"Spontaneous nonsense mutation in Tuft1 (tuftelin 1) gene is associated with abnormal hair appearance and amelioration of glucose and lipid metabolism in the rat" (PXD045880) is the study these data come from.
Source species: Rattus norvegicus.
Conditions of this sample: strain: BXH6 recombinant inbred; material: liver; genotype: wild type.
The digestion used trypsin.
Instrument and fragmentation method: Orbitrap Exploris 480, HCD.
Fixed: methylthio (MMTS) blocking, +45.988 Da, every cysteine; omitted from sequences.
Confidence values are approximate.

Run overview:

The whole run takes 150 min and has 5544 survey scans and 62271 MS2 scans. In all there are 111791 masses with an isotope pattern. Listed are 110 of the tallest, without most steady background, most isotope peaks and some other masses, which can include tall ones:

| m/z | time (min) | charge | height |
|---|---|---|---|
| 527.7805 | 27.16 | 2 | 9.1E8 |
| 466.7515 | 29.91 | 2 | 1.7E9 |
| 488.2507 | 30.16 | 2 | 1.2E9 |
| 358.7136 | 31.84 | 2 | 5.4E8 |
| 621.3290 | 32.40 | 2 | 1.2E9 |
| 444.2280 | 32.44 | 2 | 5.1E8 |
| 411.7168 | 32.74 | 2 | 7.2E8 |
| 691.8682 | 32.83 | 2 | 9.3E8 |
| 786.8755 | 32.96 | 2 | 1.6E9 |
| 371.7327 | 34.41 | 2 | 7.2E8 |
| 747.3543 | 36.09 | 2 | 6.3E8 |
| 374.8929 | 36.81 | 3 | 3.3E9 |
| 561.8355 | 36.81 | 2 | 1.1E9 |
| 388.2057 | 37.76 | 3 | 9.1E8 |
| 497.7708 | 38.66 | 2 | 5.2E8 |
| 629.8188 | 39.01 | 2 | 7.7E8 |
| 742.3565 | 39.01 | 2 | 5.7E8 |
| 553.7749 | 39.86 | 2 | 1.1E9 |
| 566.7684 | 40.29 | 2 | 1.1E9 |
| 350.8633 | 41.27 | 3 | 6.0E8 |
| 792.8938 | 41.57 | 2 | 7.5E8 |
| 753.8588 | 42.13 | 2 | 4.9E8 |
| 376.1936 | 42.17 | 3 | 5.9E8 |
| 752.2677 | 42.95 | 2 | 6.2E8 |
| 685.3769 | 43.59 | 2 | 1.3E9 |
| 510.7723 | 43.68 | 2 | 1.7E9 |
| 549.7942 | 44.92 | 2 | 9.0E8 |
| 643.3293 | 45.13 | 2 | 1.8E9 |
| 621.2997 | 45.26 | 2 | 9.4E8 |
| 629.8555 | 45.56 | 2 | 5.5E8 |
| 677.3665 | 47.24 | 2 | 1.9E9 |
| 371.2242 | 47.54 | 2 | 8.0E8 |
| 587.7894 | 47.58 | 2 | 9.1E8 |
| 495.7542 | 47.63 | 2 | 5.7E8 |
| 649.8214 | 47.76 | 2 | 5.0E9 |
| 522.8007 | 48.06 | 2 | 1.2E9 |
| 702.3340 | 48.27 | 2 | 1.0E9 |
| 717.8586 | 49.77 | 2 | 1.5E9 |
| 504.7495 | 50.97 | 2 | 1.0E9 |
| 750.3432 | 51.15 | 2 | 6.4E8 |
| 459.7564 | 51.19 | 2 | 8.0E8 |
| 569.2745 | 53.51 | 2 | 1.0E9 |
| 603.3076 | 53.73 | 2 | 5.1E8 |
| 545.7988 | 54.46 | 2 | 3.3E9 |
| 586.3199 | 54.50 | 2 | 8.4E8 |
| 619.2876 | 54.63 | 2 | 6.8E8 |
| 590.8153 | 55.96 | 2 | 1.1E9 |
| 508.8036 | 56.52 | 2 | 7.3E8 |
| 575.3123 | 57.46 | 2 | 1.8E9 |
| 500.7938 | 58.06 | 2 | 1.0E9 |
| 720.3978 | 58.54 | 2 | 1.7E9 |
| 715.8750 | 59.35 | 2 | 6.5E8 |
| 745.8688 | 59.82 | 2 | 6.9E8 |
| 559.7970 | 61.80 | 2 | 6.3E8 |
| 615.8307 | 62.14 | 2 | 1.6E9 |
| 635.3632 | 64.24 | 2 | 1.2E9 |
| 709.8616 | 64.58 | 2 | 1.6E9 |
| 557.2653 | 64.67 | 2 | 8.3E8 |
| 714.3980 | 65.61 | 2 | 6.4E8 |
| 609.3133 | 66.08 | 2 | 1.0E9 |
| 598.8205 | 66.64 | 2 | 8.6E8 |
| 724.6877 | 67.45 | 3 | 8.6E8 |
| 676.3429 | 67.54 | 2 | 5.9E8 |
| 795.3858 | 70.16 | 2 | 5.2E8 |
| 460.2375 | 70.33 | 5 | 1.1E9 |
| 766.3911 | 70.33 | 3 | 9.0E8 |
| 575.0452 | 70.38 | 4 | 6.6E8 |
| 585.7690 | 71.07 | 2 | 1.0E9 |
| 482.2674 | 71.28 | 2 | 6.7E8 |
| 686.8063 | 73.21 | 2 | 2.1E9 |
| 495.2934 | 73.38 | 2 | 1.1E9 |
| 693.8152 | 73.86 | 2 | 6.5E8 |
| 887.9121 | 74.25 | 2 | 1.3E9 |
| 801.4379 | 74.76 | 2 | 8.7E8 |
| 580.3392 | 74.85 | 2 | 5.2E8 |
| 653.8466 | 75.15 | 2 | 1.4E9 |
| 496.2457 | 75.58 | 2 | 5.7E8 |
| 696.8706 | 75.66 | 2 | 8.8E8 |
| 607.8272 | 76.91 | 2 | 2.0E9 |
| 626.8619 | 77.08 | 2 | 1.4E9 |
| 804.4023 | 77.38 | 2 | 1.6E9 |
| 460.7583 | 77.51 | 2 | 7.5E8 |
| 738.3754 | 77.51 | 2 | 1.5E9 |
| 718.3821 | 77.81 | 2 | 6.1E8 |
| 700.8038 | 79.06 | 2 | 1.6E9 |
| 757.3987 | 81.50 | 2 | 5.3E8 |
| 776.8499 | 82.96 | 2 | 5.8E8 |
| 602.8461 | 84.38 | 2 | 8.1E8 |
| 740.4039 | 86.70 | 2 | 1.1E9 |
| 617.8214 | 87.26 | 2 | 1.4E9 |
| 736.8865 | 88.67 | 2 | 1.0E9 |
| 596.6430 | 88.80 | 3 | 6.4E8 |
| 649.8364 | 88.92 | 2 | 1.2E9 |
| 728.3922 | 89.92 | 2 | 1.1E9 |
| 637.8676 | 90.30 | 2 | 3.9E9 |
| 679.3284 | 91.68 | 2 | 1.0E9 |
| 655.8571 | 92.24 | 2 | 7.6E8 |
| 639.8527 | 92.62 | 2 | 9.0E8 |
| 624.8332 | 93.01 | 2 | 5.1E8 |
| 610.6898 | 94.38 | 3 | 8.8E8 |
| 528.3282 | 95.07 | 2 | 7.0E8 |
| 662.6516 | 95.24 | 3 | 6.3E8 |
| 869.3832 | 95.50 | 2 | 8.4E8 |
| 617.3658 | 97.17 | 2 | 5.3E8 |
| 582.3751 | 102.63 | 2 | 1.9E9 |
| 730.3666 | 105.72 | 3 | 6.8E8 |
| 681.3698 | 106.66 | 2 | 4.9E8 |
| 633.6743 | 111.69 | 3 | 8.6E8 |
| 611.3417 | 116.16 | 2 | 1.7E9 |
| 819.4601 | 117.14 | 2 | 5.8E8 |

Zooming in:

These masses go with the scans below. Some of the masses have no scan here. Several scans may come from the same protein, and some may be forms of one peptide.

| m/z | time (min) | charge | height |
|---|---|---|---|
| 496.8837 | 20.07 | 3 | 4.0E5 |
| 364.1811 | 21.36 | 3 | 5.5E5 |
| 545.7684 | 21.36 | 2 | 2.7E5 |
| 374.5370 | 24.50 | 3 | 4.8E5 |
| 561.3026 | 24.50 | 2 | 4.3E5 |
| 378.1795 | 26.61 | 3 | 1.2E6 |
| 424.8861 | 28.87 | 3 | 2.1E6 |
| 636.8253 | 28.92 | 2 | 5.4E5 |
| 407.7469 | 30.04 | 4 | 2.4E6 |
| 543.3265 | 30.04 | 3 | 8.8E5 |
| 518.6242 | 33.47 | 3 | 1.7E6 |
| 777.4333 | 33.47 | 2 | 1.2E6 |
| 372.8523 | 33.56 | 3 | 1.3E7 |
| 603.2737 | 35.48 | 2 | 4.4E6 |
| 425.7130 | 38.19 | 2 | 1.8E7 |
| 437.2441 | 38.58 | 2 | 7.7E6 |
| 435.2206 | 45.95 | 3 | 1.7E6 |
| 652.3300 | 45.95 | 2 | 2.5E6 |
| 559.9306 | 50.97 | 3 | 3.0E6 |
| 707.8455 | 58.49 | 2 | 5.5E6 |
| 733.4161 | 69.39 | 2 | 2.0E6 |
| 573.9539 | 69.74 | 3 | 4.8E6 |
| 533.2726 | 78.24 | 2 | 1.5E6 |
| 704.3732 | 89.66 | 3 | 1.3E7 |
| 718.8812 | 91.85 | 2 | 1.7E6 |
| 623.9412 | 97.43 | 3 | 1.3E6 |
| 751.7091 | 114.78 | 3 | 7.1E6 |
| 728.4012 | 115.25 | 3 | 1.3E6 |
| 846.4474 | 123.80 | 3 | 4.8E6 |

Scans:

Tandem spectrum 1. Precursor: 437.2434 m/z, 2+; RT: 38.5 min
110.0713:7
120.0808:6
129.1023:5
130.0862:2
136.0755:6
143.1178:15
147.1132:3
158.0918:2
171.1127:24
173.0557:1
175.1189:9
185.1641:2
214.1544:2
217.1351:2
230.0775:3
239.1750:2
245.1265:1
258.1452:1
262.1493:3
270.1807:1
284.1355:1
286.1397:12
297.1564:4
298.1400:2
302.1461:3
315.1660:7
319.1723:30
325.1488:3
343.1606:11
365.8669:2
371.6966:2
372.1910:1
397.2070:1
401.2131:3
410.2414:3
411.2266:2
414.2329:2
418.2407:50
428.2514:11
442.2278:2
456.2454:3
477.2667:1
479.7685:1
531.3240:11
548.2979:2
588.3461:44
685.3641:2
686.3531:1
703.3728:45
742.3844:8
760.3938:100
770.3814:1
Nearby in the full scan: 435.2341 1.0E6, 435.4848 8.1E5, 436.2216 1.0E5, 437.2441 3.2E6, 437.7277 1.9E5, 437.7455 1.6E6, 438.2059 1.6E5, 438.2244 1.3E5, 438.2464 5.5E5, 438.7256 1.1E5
Leading candidate: LGDGLVGSR
Est. probability: 0.99
Could also be: n/a
Source protein: Inter alpha-trypsin inhibitor, heavy chain 4 (Itih4, F7EYF5)
What each peak is: 143.1178 (a2); 158.0918 (y1-NH3); 171.1127 (b2); 173.0557 (internal GD); 175.1189 (y1); 230.0775 (internal GDG); 245.1265 (y2-NH3); 258.1452 (a3); 262.1493 (y2); 270.1807 (internal GLV); 286.1397 (b3); 302.1461 (y3-NH3); 315.1660 (a4); 319.1723 (y3); 325.1488 (b4-H2O); 343.1606 (b4); 371.6966 (y8-H2O++); 372.1910 (y8-NH3++); 401.2131 (y4-NH3); 418.2407 (y4); 428.2514 (a5); 456.2454 (b5); 531.3240 (y5); 588.3461 (y6); 685.3641 (y7-H2O); 686.3531 (y7-NH3); 703.3728 (y7); 742.3844 (y8-H2O); 760.3938 (y8)

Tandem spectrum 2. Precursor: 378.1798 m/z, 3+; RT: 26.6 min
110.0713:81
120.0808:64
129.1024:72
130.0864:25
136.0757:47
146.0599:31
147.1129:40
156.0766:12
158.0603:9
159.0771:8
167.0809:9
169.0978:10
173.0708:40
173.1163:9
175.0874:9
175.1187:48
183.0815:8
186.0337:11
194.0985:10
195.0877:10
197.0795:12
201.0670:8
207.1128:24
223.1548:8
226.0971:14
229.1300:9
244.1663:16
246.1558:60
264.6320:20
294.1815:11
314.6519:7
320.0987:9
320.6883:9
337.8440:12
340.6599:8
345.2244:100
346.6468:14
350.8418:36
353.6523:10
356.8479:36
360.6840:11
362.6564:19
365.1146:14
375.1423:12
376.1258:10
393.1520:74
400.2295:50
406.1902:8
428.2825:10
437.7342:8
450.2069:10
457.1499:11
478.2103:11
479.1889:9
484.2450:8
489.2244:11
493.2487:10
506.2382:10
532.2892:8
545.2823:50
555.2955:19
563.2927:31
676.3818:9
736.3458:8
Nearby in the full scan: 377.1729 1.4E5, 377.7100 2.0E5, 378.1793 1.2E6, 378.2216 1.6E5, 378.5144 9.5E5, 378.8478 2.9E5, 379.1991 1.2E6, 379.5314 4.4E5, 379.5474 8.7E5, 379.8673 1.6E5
Leading candidate: GHM(ox)HVNFFK
Est. probability: 0.90
Could also be: n/a
Source protein: Steroid 17-alpha-hydroxylase/17,20 lyase (Cyp17a1, P11715)
What each peak is: 110.0713 (Imm-H); 120.0808 (Imm-F); 129.1024 (y1-H2O); 130.0864 (y1-NH3); 147.1129 (y1); 195.0877 (b2); 294.1815 (y2); 346.6468 (b6++); 356.8479 (parent-CH4SO+++); 479.1889 (b4); 555.2955 (y4)

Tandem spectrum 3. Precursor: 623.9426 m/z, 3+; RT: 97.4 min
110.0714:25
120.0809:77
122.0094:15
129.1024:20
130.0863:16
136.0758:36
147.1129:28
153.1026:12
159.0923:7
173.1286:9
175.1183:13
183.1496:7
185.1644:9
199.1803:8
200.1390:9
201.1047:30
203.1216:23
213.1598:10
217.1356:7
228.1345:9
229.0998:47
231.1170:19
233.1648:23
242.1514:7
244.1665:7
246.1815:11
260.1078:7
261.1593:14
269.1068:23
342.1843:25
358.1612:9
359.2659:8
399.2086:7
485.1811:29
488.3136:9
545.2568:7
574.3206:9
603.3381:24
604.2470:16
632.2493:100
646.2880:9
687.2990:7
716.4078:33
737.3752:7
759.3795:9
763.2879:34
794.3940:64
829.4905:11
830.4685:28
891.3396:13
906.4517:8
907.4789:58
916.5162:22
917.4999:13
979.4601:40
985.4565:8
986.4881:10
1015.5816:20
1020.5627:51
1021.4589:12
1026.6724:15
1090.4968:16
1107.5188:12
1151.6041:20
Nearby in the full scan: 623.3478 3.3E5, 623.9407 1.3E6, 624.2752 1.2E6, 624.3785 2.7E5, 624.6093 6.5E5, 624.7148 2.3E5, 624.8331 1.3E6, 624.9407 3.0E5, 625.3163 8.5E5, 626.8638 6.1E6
Leading candidate: HMSEFMQCNLDELVK
Est. probability: 0.99
Could also be: n/a
Source protein: Proteasome subunit alpha type-1 (Psma1, P18420)
What each peak is: 110.0714 (Imm-H); 120.0809 (Imm-F); 129.1024 (y1-H2O); 130.0863 (y1-NH3); 147.1129 (y1); 185.1644 (internal LV-CO); 200.1390 (internal NL-CO); 213.1598 (internal LV); 228.1345 (internal NL); 246.1815 (y2); 260.1078 (internal MQ); 269.1068 (b2); 358.1612 (internal LDE); 359.2659 (y3); 485.1811 (b4); 488.3136 (y4); 545.2568 (y9-H2O++); 603.3381 (y5); 632.2493 (b5); 763.2879 (b6); 830.4685 (y7); 979.4601 (y8); 1090.4968 (y9-NH3); 1107.5188 (y9)

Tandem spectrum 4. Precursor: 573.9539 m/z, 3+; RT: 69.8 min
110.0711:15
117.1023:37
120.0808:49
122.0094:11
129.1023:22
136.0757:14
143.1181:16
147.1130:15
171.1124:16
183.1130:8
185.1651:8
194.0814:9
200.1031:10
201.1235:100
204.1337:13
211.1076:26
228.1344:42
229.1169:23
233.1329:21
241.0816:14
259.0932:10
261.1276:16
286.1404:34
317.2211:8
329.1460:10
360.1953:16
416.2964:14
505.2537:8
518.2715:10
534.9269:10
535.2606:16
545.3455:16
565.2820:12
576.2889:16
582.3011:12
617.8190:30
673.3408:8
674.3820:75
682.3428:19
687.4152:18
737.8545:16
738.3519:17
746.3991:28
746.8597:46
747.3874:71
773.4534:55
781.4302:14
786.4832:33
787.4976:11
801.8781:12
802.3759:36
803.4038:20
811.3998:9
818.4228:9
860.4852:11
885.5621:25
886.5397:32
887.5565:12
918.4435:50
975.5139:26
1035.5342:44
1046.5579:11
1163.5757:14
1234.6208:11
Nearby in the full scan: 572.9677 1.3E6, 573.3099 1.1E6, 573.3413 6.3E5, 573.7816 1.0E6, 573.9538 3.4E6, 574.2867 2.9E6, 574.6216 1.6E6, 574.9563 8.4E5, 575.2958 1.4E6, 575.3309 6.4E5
Leading candidate: VQEEAQCLVEELRK
Est. probability: 0.99
Could also be: n/a
Source protein: Cytochrome P450 2C7 (Cyp2c7, P05179)
What each peak is: 129.1023 (y1-H2O); 147.1130 (y1); 211.1076 (b2-NH3); 228.1344 (b2); 329.1460 (internal EAQ); 416.2964 (y3); 518.2715 (y8++); 545.3455 (y4); 582.3011 (y9++); 617.8190 (y10++); 673.3408 (y11-H2O++); 674.3820 (y5); 682.3428 (y11++); 737.8545 (y12-H2O++); 738.3519 (y12-NH3++); 746.8597 (y12++); 773.4534 (y6); 801.8781 (y13-H2O++); 802.3759 (y13-NH3++); 886.5397 (y7); 1035.5342 (y8); 1163.5757 (y9); 1234.6208 (y10)

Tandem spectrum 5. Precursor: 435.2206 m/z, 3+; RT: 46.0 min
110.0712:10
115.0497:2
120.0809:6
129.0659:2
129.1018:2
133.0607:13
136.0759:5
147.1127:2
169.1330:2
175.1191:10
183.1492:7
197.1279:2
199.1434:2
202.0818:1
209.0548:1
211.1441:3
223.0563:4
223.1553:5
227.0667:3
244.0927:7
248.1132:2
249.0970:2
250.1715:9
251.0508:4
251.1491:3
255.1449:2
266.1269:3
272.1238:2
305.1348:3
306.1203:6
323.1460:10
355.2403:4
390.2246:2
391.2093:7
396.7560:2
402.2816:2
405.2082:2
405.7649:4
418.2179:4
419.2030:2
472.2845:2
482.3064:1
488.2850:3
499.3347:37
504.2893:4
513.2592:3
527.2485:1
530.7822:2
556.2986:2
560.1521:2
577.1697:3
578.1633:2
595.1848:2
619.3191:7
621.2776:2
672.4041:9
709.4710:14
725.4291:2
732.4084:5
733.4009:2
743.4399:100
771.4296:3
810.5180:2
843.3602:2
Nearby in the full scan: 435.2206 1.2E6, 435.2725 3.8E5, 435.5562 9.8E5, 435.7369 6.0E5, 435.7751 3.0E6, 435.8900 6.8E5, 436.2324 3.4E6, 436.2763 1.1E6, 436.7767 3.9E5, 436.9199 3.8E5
Leading candidate: DQTCTPIPVKR
Est. probability: 0.99
Could also be: n/a
Source protein: Dihydropyrimidinase (Dpys, Q63150)
What each peak is: 175.1191 (y1); 227.0667 (b2-NH3); 244.0927 (b2); 250.1715 (y4++); 355.2403 (y6++); 396.7560 (y7-H2O++); 402.2816 (y3); 405.7649 (y7++); 482.3064 (y4-NH3); 499.3347 (y4); 530.7822 (y9++); 577.1697 (b5-H2O); 578.1633 (b5-NH3); 595.1848 (b5); 709.4710 (y6); 810.5180 (y7)

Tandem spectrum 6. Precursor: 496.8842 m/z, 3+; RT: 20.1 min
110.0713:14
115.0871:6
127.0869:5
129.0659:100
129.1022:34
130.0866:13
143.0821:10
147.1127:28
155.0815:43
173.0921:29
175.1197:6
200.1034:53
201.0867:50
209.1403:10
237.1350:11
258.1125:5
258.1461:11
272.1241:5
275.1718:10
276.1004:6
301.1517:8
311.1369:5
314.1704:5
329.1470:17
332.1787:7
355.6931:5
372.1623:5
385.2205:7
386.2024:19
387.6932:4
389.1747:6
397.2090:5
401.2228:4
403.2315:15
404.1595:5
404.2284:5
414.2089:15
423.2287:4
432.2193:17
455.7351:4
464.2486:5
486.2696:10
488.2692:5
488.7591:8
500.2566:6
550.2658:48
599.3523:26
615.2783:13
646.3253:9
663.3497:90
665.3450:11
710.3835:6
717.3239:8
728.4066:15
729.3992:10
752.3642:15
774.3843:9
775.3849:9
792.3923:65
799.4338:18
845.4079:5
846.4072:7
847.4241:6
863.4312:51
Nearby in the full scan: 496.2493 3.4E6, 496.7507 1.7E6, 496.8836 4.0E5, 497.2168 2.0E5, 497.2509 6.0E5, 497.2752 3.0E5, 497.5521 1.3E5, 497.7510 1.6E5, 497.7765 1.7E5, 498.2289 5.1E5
Leading candidate: HVVSCSSQDSTHR
Est. probability: 0.50
Could also be: n/a
Source protein: DNA repair protein XRCC1 (Xrcc1, Q9ESZ0), if the peptide is right
What each peak is: 110.0713 (Imm-H); 175.1197 (y1); 209.1403 (a2); 237.1350 (b2); 423.2287 (b4); 500.2566 (y4); 615.2783 (y5)
Likely also present: GAAELM(ox)QQK [z=2] - 129.0659 (b2); 147.1127 (y1); 200.1034 (b3); 275.1718 (y2); 329.1470 (b4); 403.2315 (y3); 550.2658 (y4); 663.3497 (y5); 717.3239 (b7); 792.3923 (y6); 863.4312 (y7)

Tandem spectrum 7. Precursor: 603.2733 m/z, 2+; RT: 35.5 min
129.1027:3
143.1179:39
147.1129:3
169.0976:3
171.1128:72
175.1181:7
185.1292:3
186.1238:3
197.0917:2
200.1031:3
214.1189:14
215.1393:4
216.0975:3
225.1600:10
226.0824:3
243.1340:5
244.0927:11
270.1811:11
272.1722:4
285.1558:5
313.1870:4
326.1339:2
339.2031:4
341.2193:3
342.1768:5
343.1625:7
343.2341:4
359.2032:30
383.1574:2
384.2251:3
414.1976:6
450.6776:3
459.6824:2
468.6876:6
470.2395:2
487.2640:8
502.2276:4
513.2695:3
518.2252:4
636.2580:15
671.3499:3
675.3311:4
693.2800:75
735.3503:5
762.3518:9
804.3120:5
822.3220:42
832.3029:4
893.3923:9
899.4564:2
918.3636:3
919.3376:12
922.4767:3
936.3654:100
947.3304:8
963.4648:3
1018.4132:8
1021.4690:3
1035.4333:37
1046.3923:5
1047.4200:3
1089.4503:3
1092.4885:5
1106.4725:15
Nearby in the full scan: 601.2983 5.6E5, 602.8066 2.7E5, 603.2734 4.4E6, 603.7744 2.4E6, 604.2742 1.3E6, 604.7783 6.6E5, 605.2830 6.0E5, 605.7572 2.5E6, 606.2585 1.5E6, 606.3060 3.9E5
Leading candidate: VAVNEGCQPSR
Est. probability: 0.99
Could also be: n/a
Source protein: Filamin B (Flnb, A0A0G2JXT8)
What each peak is: 143.1179 (a2); 171.1128 (b2); 175.1181 (y1); 186.1238 (internal VN-CO); 214.1189 (internal VN); 216.0975 (internal NE-CO); 226.0824 (internal NE-H2O); 244.0927 (internal NE); 270.1811 (b3); 285.1558 (internal AVN); 342.1768 (y3-NH3); 343.1625 (internal VNE); 359.2032 (y3); 384.2251 (b4); 414.1976 (internal AVNE); 459.6824 (y8-H2O++); 468.6876 (y8++); 470.2395 (y4-NH3); 487.2640 (y4); 513.2695 (b5); 518.2252 (y9++); 636.2580 (y5); 693.2800 (y6); 804.3120 (y7-H2O); 822.3220 (y7); 918.3636 (y8-H2O); 919.3376 (y8-NH3); 936.3654 (y8); 1018.4132 (y9-NH3); 1035.4333 (y9); 1089.4503 (y10-NH3); 1106.4725 (y10)

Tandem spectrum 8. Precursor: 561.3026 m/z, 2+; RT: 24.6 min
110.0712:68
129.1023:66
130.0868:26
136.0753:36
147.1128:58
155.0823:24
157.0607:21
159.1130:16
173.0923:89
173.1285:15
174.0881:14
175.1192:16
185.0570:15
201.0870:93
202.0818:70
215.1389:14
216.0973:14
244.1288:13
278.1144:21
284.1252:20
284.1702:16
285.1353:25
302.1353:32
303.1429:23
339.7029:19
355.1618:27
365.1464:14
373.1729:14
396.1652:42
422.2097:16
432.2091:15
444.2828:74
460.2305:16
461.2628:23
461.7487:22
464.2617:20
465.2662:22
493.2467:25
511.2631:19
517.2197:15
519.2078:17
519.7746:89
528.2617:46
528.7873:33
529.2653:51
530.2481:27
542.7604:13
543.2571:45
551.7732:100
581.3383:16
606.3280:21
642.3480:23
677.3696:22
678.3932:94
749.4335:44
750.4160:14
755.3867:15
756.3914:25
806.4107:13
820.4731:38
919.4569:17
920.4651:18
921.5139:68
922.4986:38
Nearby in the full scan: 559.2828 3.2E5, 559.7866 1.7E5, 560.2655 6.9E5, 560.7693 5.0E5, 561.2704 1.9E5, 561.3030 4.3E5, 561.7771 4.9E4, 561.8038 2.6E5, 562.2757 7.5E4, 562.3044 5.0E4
Leading candidate: AETAAPHPSLK
Est. probability: 0.99
Could also be: n/a
Source protein: GATA zinc finger domain containing 2A (Gatad2a, A0ABK0LDI1)
What each peak is: 110.0712 (Imm-H); 129.1023 (y1-H2O); 130.0868 (y1-NH3); 147.1128 (y1); 173.0923 (a2); 201.0870 (b2); 244.1288 (internal TAA); 284.1252 (b3-H2O); 302.1353 (b3); 339.7029 (y6++); 355.1618 (b4-H2O); 373.1729 (b4); 444.2828 (y4); 461.2628 (y9++); 581.3383 (y5); 678.3932 (y6); 749.4335 (y7); 820.4731 (y8); 921.5139 (y9)

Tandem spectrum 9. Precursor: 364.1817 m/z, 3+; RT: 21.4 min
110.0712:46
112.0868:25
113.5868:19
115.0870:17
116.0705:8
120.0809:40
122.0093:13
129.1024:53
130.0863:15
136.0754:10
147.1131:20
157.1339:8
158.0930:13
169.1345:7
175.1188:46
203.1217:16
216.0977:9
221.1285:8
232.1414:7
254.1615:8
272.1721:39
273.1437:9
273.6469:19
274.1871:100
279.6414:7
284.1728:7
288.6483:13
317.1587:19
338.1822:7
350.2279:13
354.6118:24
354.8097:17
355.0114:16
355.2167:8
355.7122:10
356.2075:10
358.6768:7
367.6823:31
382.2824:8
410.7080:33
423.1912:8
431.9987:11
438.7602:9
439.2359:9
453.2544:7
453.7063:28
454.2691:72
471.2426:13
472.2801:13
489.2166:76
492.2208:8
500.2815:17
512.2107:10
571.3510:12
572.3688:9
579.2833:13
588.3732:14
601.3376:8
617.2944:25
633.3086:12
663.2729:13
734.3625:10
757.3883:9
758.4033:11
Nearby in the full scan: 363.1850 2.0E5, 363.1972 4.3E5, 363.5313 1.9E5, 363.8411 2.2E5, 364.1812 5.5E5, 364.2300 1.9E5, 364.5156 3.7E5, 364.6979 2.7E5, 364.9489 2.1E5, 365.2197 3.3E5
Leading candidate: NEITGHTYR
Est. probability: 0.99
Could also be: n/a
Source protein: DENN domain containing 5B (Dennd5b, A0A8I5ZYN4)
What each peak is: 110.0712 (Imm-H); 112.0868 (Imm-R-NH3); 136.0754 (Imm-Y); 158.0930 (y1-NH3); 175.1188 (y1); 216.0977 (a2); 279.6414 (y4-H2O++); 288.6483 (y4++); 317.1587 (y5++); 338.1822 (y2); 358.6768 (y6-H2O++); 367.6823 (y6++); 633.3086 (y5); 734.3625 (y6)

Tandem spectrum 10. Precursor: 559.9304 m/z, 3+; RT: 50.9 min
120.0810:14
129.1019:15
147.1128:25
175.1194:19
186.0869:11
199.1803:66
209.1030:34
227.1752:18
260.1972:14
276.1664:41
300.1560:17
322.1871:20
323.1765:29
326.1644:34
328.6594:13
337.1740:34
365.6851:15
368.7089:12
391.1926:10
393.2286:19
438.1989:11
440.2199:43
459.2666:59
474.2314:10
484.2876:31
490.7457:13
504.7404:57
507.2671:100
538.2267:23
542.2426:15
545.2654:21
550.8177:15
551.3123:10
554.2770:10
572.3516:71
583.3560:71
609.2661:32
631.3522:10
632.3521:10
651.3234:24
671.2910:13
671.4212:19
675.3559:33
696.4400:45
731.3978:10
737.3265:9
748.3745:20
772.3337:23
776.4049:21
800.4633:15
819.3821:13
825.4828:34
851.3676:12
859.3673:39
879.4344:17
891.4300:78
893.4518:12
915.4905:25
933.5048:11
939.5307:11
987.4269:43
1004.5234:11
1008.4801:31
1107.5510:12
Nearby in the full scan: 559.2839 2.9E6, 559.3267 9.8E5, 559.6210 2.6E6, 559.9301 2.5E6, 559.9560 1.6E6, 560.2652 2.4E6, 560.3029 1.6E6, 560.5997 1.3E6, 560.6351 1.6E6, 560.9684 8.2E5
Leading candidate: AHIANPSGASTECFVK
Est. probability: 0.99
Could also be: n/a
Source protein: Filamin B (Flnb, A0A0G2JXT8)
What each peak is: 120.0810 (Imm-F); 129.1019 (y1-H2O); 147.1128 (y1); 209.1030 (b2); 322.1871 (b3); 337.1740 (b7-H2O++); 365.6851 (b8-H2O++); 393.2286 (b4); 507.2671 (b5); 542.2426 (y4); 671.2910 (y5); 748.3745 (b8); 772.3337 (y6); 859.3673 (y7); 987.4269 (y9)

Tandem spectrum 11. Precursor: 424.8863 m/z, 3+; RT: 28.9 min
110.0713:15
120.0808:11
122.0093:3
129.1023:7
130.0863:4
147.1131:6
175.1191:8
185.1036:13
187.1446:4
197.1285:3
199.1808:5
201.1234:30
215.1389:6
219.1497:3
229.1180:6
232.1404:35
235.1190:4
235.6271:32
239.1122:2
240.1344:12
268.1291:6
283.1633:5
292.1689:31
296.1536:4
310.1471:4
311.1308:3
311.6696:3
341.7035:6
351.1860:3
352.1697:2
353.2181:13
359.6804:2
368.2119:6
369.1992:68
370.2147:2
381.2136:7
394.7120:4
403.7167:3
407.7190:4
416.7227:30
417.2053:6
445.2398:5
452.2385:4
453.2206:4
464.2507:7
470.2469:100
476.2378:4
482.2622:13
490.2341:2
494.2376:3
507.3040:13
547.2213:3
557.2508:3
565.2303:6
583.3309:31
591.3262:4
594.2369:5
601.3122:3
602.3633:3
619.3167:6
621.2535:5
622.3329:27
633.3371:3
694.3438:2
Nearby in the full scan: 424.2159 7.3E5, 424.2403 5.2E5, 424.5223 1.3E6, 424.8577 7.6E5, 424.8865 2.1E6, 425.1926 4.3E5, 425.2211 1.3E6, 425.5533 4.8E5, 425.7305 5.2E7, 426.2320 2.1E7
Leading candidate: RGHMHVNFFK
Est. probability: 0.90
Could also be: n/a
Source protein: Steroid 17-alpha-hydroxylase/17,20 lyase (Cyp17a1, P11715)
What each peak is: 110.0713 (Imm-H); 120.0808 (Imm-F); 129.1023 (y1-H2O); 130.0863 (y1-NH3); 147.1131 (y1); 310.1471 (b5++); 351.1860 (b3); 359.6804 (b6++); 453.2206 (y7-NH3++); 490.2341 (b8++)

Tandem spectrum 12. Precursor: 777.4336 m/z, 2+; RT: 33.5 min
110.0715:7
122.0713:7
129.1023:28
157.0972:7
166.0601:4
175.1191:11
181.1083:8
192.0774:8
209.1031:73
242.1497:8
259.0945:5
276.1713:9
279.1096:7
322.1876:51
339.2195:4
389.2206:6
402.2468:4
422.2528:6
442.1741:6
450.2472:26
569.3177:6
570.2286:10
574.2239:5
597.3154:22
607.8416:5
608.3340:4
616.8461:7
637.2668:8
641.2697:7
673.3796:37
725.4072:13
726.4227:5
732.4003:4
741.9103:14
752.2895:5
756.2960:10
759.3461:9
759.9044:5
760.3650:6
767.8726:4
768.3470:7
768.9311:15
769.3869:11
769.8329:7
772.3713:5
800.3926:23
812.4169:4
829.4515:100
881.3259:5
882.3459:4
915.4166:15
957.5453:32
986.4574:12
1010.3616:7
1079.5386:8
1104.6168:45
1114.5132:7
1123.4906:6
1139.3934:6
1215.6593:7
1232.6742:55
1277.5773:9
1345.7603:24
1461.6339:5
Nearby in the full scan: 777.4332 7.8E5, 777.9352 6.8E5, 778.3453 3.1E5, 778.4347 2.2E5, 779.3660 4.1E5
Leading candidate: AHIQFKPTLSQQR
Est. probability: 0.99
Could also be: n/a
Source protein: Inter alpha-trypsin inhibitor, heavy chain 4 (Itih4, F7EYF5)
What each peak is: 110.0715 (Imm-H); 175.1191 (y1); 181.1083 (a2); 209.1031 (b2); 242.1497 (internal IQ); 276.1713 (internal FK); 322.1876 (b3); 389.2206 (internal IQF); 422.2528 (a4); 450.2472 (b4); 569.3177 (a5); 597.3154 (b5); 607.8416 (y10-H2O++); 608.3340 (y10-NH3++); 616.8461 (y10++); 673.3796 (y11++); 725.4072 (b6); 732.4003 (y6); 741.9103 (y12++); 829.4515 (y7); 957.5453 (y8); 1104.6168 (y9); 1215.6593 (y10-NH3); 1232.6742 (y10); 1345.7603 (y11)

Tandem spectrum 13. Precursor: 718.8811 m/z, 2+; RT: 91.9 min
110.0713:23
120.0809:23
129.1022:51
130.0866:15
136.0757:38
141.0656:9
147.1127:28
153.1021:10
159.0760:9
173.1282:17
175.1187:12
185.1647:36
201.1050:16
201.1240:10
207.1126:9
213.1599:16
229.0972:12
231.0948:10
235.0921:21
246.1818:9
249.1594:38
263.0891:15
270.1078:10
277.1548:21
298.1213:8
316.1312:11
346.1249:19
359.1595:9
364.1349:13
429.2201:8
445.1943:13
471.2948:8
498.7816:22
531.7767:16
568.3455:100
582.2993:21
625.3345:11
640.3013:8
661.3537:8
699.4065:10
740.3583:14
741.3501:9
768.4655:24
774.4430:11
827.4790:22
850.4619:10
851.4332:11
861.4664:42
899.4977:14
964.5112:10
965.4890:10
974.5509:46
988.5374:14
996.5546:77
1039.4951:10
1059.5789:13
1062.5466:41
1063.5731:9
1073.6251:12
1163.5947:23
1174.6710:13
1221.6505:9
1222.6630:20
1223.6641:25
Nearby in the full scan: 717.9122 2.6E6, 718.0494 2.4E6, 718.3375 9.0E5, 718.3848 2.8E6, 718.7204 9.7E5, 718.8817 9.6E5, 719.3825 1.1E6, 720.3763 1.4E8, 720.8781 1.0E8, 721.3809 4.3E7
Leading candidate: CLTVLSLQESGLK
Est. probability: 0.99
Could also be: n/a
Source protein: Filamin B (Flnb, A0A0G2JXT8)
What each peak is: 129.1022 (y1-H2O); 130.0866 (y1-NH3); 147.1127 (y1); 235.0921 (a2); 263.0891 (b2); 346.1249 (b3-H2O); 364.1349 (b3); 445.1943 (b4-H2O); 661.3537 (y6); 774.4430 (y7); 861.4664 (y8); 974.5509 (y9); 1073.6251 (y10); 1174.6710 (y11)

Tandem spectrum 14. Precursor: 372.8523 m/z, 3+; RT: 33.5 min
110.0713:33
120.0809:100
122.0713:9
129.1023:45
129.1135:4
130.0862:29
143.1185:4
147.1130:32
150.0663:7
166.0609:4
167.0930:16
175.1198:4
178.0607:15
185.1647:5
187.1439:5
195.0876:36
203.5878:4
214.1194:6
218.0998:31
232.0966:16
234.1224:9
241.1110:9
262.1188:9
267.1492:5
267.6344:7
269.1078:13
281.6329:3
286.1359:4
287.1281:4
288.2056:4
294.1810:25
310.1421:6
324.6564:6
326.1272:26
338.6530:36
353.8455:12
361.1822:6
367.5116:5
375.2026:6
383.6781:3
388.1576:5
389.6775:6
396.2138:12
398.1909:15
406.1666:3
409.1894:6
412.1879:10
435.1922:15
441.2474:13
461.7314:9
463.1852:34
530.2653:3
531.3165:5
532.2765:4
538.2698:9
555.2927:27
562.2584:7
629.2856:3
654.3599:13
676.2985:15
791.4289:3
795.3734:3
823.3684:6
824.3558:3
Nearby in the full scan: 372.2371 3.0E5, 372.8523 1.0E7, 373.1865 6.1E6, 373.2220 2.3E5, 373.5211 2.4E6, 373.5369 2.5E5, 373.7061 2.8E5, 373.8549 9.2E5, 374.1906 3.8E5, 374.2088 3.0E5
Compared with scan 2, this peptide measures about 15.98 Da lighter. Shared peaks include scan 2's b2, y1, y2 and y4. Shifted by that mass, divided by the ion's charge: scan 2's b6++ to 338.6530.
Leading candidate: GHMHVNFFK
Est. probability: 0.99
Could also be: n/a
Source protein: Steroid 17-alpha-hydroxylase/17,20 lyase (Cyp17a1, P11715)
What each peak is: 110.0713 (Imm-H); 120.0809 (Imm-F); 129.1023 (y1-H2O); 130.0862 (y1-NH3); 147.1130 (y1); 167.0930 (a2); 195.0876 (b2); 214.1194 (internal VN); 232.0966 (b4++); 234.1224 (internal NF-CO); 241.1110 (internal HM-CO); 262.1188 (internal NF); 269.1078 (internal HM); 281.6329 (b5++); 294.1810 (y2); 326.1272 (b3); 338.6530 (b6++); 353.8455 (y8+++); 396.2138 (y6++); 406.1666 (internal HMH); 409.1894 (internal NFF); 412.1879 (b7++); 435.1922 (a4); 441.2474 (y3); 461.7314 (y7++); 463.1852 (b4); 530.2653 (y8++); 538.2698 (y4-NH3); 555.2927 (y4); 562.2584 (b5); 654.3599 (y5); 676.2985 (b6); 791.4289 (y6); 795.3734 (a7); 823.3684 (b7)

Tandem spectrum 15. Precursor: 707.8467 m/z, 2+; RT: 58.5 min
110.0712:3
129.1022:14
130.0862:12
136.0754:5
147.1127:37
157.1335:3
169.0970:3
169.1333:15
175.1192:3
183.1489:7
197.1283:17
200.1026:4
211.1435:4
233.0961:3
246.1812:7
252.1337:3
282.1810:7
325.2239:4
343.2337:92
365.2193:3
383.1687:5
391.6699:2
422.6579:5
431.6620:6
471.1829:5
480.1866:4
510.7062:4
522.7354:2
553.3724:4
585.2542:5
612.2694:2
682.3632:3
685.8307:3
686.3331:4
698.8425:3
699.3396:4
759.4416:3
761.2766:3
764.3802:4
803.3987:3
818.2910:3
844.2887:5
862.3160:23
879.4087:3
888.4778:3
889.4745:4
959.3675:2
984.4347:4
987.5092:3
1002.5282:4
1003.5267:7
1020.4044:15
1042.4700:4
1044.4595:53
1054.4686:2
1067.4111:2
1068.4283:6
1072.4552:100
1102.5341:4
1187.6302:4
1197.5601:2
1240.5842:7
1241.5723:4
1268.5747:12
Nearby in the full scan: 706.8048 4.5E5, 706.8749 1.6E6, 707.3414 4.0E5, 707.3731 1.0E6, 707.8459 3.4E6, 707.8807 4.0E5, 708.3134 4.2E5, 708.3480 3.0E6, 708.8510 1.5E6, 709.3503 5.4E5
Leading candidate: (pyro)-QRDQTCTPIPVK
Est. probability: 0.99
Could also be: n/a
Source protein: Dihydropyrimidinase (Dpys, Q63150)
What each peak is: 129.1022 (y1-H2O); 130.0862 (y1-NH3); 147.1127 (y1); 169.1333 (internal PV-CO); 183.1489 (internal PI-CO); 197.1283 (internal PV); 211.1435 (internal PI); 246.1812 (y2); 325.2239 (y3-H2O); 343.2337 (y3); 383.1687 (b3); 422.6579 (b7-H2O++); 431.6620 (b7++); 471.1829 (b8-H2O++); 480.1866 (b8++); 553.3724 (y5); 585.2542 (b10++); 612.2694 (b5); 698.8425 (parent-H2O++); 699.3396 (parent-NH3++); 761.2766 (b6); 862.3160 (b7); 959.3675 (b8); 1044.4595 (a9); 1072.4552 (b9); 1240.5842 (a11); 1268.5747 (b11)

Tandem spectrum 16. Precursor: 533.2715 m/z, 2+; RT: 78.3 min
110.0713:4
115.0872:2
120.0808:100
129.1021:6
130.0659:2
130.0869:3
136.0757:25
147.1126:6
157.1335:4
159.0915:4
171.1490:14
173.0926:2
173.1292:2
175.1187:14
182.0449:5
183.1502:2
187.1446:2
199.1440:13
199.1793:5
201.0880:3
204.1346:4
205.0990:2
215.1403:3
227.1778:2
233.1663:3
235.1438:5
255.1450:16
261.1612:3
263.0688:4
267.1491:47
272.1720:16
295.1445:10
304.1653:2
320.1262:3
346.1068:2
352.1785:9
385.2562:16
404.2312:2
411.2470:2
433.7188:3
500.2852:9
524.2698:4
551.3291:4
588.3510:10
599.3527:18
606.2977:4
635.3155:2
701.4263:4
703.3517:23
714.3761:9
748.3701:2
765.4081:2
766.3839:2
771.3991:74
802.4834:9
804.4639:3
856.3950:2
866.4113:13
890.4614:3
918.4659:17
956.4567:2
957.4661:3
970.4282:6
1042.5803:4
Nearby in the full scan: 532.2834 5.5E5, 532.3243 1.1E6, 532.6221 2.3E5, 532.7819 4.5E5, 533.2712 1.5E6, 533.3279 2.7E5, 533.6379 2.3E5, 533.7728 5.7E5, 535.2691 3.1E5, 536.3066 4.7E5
Leading candidate: FFGDVDIPR
Est. probability: 0.99
Could also be: n/a
Source protein: DEP domain-containing protein 7 (Depdc7, Q4QR86)
What each peak is: 120.0808 (Imm-F); 175.1187 (y1); 205.0990 (internal FG); 255.1450 (y2-NH3); 267.1491 (a2); 272.1720 (y2); 295.1445 (b2); 320.1262 (internal FGD); 385.2562 (y3); 500.2852 (y4); 524.2698 (parent-H2O++); 599.3527 (y5); 714.3761 (y6); 771.3991 (y7); 918.4659 (y8)

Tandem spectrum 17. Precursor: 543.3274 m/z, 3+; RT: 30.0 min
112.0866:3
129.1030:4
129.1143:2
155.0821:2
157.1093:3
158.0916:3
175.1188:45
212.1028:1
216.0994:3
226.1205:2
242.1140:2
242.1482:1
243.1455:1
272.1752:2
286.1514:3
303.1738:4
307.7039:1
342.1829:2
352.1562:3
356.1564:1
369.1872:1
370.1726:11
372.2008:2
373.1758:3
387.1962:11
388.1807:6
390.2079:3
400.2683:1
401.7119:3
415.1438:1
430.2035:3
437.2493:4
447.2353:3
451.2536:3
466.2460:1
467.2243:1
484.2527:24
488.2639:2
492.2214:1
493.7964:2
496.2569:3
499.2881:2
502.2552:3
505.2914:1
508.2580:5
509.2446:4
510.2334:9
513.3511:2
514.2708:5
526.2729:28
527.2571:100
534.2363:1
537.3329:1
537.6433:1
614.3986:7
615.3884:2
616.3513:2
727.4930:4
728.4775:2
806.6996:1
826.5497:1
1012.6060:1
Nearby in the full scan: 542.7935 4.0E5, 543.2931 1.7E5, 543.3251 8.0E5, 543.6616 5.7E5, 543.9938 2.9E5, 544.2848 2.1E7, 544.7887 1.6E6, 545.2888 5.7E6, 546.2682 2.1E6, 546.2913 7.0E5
Leading candidate: RAPYKGEVITLKPR
Est. probability: 0.99
Could also be: n/a
Source protein: Dihydropyrimidinase (Dpys, Q63150)
What each peak is: 112.0866 (Imm-R-NH3); 129.1143 (a1); 157.1093 (y1-H2O); 158.0916 (y1-NH3); 175.1188 (y1); 272.1752 (y2); 307.7039 (y5++); 400.2683 (y3); 401.7119 (b7++); 451.2536 (b8++); 488.2639 (b4); 513.3511 (y4); 537.3329 (parent-H2O+++); 537.6433 (parent-NH3+++); 614.3986 (y5); 616.3513 (b5); 727.4930 (y6); 826.5497 (y7); 1012.6060 (y9)

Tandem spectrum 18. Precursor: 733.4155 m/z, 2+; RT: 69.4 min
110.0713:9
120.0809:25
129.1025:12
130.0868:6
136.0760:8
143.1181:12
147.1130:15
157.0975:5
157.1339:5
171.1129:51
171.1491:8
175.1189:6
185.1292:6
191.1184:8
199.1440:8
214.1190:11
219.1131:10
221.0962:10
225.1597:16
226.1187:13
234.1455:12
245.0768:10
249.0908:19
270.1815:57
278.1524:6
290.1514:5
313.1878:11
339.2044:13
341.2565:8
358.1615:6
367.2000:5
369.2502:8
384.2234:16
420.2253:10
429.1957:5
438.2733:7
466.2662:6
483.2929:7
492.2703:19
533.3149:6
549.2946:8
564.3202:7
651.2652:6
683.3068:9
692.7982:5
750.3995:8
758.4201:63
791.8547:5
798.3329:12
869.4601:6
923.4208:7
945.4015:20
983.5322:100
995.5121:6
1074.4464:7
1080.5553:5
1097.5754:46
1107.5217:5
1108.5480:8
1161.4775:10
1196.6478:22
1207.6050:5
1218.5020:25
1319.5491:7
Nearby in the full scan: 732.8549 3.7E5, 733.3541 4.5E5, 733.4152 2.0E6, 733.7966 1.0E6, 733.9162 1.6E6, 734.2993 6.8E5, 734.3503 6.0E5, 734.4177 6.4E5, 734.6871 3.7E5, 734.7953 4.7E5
Leading candidate: VAVVNPQPQLWSK
Est. probability: 0.99
Could also be: n/a
Source protein: Ras association (RalGDS/AF-6) and pleckstrin homology domains 1 (Raph1, A0A8I6A272)
What each peak is: 129.1025 (y1-H2O); 130.0868 (y1-NH3); 143.1181 (a2); 147.1130 (y1); 171.1129 (b2); 171.1491 (internal VV-CO); 199.1440 (internal VV); 214.1190 (internal VN); 226.1187 (internal PQ); 234.1455 (y2); 270.1815 (b3); 313.1878 (internal VVN); 339.2044 (internal PQL); 341.2565 (a4); 369.2502 (b4); 384.2234 (internal AVVN); 420.2253 (y3); 466.2662 (b5-NH3); 483.2929 (b5); 492.2703 (y8++); 549.2946 (y9++); 750.3995 (internal PQPQLW); 758.4201 (y6); 869.4601 (y7-NH3); 983.5322 (y8); 1080.5553 (y9-NH3); 1097.5754 (y9); 1196.6478 (y10)
Likely also present: M(ox)TGSEFDFEEMK [z=2] - 249.0908 (b2); 278.1524 (y2); 683.3068 (y5); 798.3329 (y6); 945.4015 (y7); 1074.4464 (y8); 1161.4775 (y9); 1218.5020 (y10); 1319.5491 (y11)

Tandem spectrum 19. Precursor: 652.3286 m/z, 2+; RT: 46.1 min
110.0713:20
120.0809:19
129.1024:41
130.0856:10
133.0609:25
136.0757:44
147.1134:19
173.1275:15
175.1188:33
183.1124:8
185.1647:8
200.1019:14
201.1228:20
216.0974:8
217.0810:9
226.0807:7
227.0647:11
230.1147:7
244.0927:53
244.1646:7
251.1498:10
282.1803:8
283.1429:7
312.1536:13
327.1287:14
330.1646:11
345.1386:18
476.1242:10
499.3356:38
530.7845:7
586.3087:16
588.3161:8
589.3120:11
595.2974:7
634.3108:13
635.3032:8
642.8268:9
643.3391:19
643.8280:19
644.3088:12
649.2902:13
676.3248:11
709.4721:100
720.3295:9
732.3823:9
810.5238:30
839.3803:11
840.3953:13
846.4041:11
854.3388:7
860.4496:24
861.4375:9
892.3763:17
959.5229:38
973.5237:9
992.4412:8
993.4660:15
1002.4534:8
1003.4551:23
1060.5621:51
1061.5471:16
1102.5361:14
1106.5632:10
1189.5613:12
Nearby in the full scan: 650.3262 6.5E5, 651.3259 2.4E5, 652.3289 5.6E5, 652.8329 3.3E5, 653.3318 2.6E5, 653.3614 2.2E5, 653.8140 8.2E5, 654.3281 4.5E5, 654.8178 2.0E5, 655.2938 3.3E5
The same neutral mass as scan 5, at another charge and at about the same time. Recurring here: that scan's b2, y1, y4, y6, y7 and y9++.
Leading candidate: DQTCTPIPVKR
Est. probability: 0.99
Could also be: n/a
Source protein: Dihydropyrimidinase (Dpys, Q63150)
What each peak is: 175.1188 (y1); 216.0974 (a2); 226.0807 (b2-H2O); 227.0647 (b2-NH3); 230.1147 (internal QT); 244.0927 (b2); 327.1287 (b3-H2O); 345.1386 (b3); 476.1242 (b4-H2O); 499.3356 (y4); 530.7845 (y9++); 709.4721 (y6); 810.5238 (y7); 959.5229 (y8); 1060.5621 (y9)

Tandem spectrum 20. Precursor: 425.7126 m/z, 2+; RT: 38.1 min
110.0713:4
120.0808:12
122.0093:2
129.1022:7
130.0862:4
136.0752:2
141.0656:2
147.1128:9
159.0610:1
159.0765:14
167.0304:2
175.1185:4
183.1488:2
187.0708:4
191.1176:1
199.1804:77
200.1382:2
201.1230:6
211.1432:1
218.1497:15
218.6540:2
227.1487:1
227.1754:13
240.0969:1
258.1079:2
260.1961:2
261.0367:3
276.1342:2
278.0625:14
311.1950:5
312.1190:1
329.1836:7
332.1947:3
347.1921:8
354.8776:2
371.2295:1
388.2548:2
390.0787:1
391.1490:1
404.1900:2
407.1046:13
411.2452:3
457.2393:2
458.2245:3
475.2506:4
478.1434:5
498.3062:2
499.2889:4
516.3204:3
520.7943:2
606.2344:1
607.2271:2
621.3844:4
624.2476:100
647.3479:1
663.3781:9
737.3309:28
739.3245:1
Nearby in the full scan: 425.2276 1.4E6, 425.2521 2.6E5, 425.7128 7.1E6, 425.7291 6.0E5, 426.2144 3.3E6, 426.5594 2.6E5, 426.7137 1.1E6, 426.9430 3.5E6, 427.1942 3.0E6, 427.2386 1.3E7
Leading candidate: LICQEAK
Est. probability: 0.99
Could also be: n/a
Source protein: Steroid 17-alpha-hydroxylase/17,20 lyase (Cyp17a1, P11715)
What each peak is: 129.1022 (y1-H2O); 130.0862 (y1-NH3); 147.1128 (y1); 199.1804 (a2); 200.1382 (y2-H2O); 201.1230 (y2-NH3); 218.1497 (y2); 227.1754 (b2); 240.0969 (internal QE-H2O); 258.1079 (internal QE); 278.0625 (internal CQ); 329.1836 (y3-H2O); 347.1921 (y3); 391.1490 (internal ICQ); 407.1046 (internal CQE); 457.2393 (y4-H2O); 458.2245 (y4-NH3); 475.2506 (y4); 478.1434 (internal CQEA); 606.2344 (y5-H2O); 607.2271 (y5-NH3); 624.2476 (y5); 737.3309 (y6)

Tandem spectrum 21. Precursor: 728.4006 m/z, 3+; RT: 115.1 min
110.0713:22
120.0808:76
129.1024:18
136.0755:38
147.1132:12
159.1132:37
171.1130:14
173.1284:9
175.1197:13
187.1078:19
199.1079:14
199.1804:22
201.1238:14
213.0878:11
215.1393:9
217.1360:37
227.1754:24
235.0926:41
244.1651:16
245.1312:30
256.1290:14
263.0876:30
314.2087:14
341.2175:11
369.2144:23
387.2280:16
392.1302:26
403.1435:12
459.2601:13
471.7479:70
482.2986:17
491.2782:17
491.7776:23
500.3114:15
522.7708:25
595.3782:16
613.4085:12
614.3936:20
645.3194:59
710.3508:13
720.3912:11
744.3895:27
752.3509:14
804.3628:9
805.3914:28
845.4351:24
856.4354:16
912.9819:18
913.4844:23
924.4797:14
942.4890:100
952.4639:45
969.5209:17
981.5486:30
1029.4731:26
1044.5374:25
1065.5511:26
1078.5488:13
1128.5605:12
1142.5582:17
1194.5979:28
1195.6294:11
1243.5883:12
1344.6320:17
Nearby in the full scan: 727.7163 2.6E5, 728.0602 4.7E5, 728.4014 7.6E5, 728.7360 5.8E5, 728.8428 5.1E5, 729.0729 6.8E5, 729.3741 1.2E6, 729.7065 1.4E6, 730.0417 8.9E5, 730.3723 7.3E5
Leading candidate: SVSLIILLTDGEPTVGETNPK
Est. probability: 0.99
Could also be: n/a
Source protein: Inter alpha-trypsin inhibitor, heavy chain 4 (Itih4, F7EYF5)
What each peak is: 129.1024 (y1-H2O); 147.1132 (y1); 159.1132 (a2); 187.1078 (b2); 244.1651 (y2); 256.1290 (b3-H2O); 314.2087 (internal SLI); 369.2144 (b4-H2O); 387.2280 (b4); 403.1435 (internal TDGE); 459.2601 (y4); 471.7479 (y9++); 482.2986 (b5-H2O); 500.3114 (b5); 595.3782 (b6-H2O); 645.3194 (y6); 744.3895 (y7); 845.4351 (y8); 924.4797 (y9-H2O); 942.4890 (y9); 1128.5605 (y11); 1243.5883 (y12); 1344.6320 (y13)
Likely also present: CLELFTELAEDK [z=2] - 263.0876 (b2); 392.1302 (b3); 805.3914 (y7); 952.4639 (y8); 1065.5511 (y9); 1194.5979 (y10)

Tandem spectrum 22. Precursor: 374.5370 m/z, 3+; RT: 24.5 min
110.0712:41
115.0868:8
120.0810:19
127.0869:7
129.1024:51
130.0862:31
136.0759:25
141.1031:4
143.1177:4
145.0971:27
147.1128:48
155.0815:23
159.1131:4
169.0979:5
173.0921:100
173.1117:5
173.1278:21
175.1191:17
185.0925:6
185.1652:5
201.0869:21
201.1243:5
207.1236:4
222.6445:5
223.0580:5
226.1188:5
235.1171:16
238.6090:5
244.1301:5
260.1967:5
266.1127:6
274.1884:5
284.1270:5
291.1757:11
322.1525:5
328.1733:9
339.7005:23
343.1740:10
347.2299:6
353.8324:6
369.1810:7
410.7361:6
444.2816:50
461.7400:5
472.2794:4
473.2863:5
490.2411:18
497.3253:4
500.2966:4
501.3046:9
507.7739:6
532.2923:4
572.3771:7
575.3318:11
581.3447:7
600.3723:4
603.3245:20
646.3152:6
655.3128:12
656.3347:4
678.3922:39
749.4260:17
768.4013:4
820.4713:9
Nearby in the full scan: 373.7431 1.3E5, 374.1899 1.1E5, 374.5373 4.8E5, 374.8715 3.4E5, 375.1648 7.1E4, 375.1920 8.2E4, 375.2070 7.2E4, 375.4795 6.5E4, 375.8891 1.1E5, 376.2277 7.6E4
The same neutral mass as scan 8, at another charge and at about the same time. The peaks in common include scan 8's b2, y1, y4, y5, y6, y6++, y7 and y8.
Leading candidate: AETAAPHPSLK
Est. probability: 0.99
Could also be: n/a
Source protein: GATA zinc finger domain containing 2A (Gatad2a, A0ABK0LDI1)
What each peak is: 110.0712 (Imm-H); 129.1024 (y1-H2O); 130.0862 (y1-NH3); 141.1031 (internal AP-CO); 147.1128 (y1); 169.0979 (internal AP); 173.0921 (a2); 173.1278 (internal SL-CO); 185.0925 (internal PS); 201.0869 (b2); 201.1243 (internal SL); 207.1236 (internal PH-CO); 222.6445 (y4++); 226.1188 (internal TAA-H2O); 235.1171 (internal PH); 244.1301 (internal TAA); 260.1967 (y2); 284.1270 (b3-H2O); 291.1757 (y5++); 322.1525 (internal HPS); 339.7005 (y6++); 347.2299 (y3); 410.7361 (y8++); 444.2816 (y4); 581.3447 (y5); 678.3922 (y6); 749.4260 (y7); 820.4713 (y8)

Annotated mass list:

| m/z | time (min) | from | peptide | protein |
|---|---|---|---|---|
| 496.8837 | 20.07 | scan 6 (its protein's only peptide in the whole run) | HVVSCSSQDSTHR (only a guess) | Xrcc1, if the peptide is right (rests on one peptide) |
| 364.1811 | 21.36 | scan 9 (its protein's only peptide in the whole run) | NEITGHTYR | Dennd5b (rests on one peptide) |
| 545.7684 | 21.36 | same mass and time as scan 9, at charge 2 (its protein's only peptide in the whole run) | NEITGHTYR | Dennd5b (rests on one peptide) |
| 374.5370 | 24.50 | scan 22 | AETAAPHPSLK | Gatad2a |
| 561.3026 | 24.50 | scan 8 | AETAAPHPSLK | Gatad2a |
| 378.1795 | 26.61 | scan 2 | GHM(ox)HVNFFK | Cyp17a1 |
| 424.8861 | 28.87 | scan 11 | RGHMHVNFFK | Cyp17a1 |
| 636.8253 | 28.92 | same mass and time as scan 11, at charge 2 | RGHMHVNFFK | Cyp17a1 |
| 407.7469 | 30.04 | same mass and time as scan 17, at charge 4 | RAPYKGEVITLKPR | Dpys |
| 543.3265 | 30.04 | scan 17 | RAPYKGEVITLKPR | Dpys |
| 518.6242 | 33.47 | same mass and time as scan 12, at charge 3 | AHIQFKPTLSQQR | Itih4 |
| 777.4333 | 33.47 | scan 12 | AHIQFKPTLSQQR | Itih4 |
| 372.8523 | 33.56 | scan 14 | GHMHVNFFK | Cyp17a1 |
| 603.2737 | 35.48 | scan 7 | VAVNEGCQPSR | Flnb |
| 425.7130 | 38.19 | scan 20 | LICQEAK | Cyp17a1 |
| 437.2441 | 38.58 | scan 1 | LGDGLVGSR | Itih4 |
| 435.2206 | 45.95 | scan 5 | DQTCTPIPVKR | Dpys |
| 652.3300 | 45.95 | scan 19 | DQTCTPIPVKR | Dpys |
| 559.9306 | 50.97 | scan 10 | AHIANPSGASTECFVK | Flnb |
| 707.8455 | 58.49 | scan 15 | (pyro)-QRDQTCTPIPVK | Dpys |
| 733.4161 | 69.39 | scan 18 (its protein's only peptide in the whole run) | VAVVNPQPQLWSK | Raph1 (rests on one peptide) |
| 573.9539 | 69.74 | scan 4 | VQEEAQCLVEELRK | Cyp2c7 |
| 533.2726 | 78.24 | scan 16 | FFGDVDIPR | Depdc7 |
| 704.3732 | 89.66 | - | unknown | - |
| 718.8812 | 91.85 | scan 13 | CLTVLSLQESGLK | Flnb |
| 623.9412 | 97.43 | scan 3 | HMSEFMQCNLDELVK | Psma1 |
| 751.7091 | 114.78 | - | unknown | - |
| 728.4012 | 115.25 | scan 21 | SVSLIILLTDGEPTVGETNPK | Itih4 |
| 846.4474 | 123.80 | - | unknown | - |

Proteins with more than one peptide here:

- Scans 1, 12 and 21: 3 peptides of Inter alpha-trypsin inhibitor, heavy chain 4 (Itih4, F7EYF5). These scans cover residues 211-223, 376-396 and 651-659 of its 933 residues.
- Scans 2, 11, 14 and 20: 3 peptides of Steroid 17-alpha-hydroxylase/17,20 lyase (Cyp17a1, P11715). These scans cover residues 46-55 and 144-150 of its 507 residues.
- Scans 5, 15, 17 and 19: 3 peptides of Dihydropyrimidinase (Dpys, Q63150). These scans cover residues 478-503 of its 519 residues.
- Scans 7, 10 and 13: 3 peptides of Filamin B (Flnb, A0A0G2JXT8). These scans cover residues 1268-1283, 1320-1330 and 2289-2301 of its 2602 residues.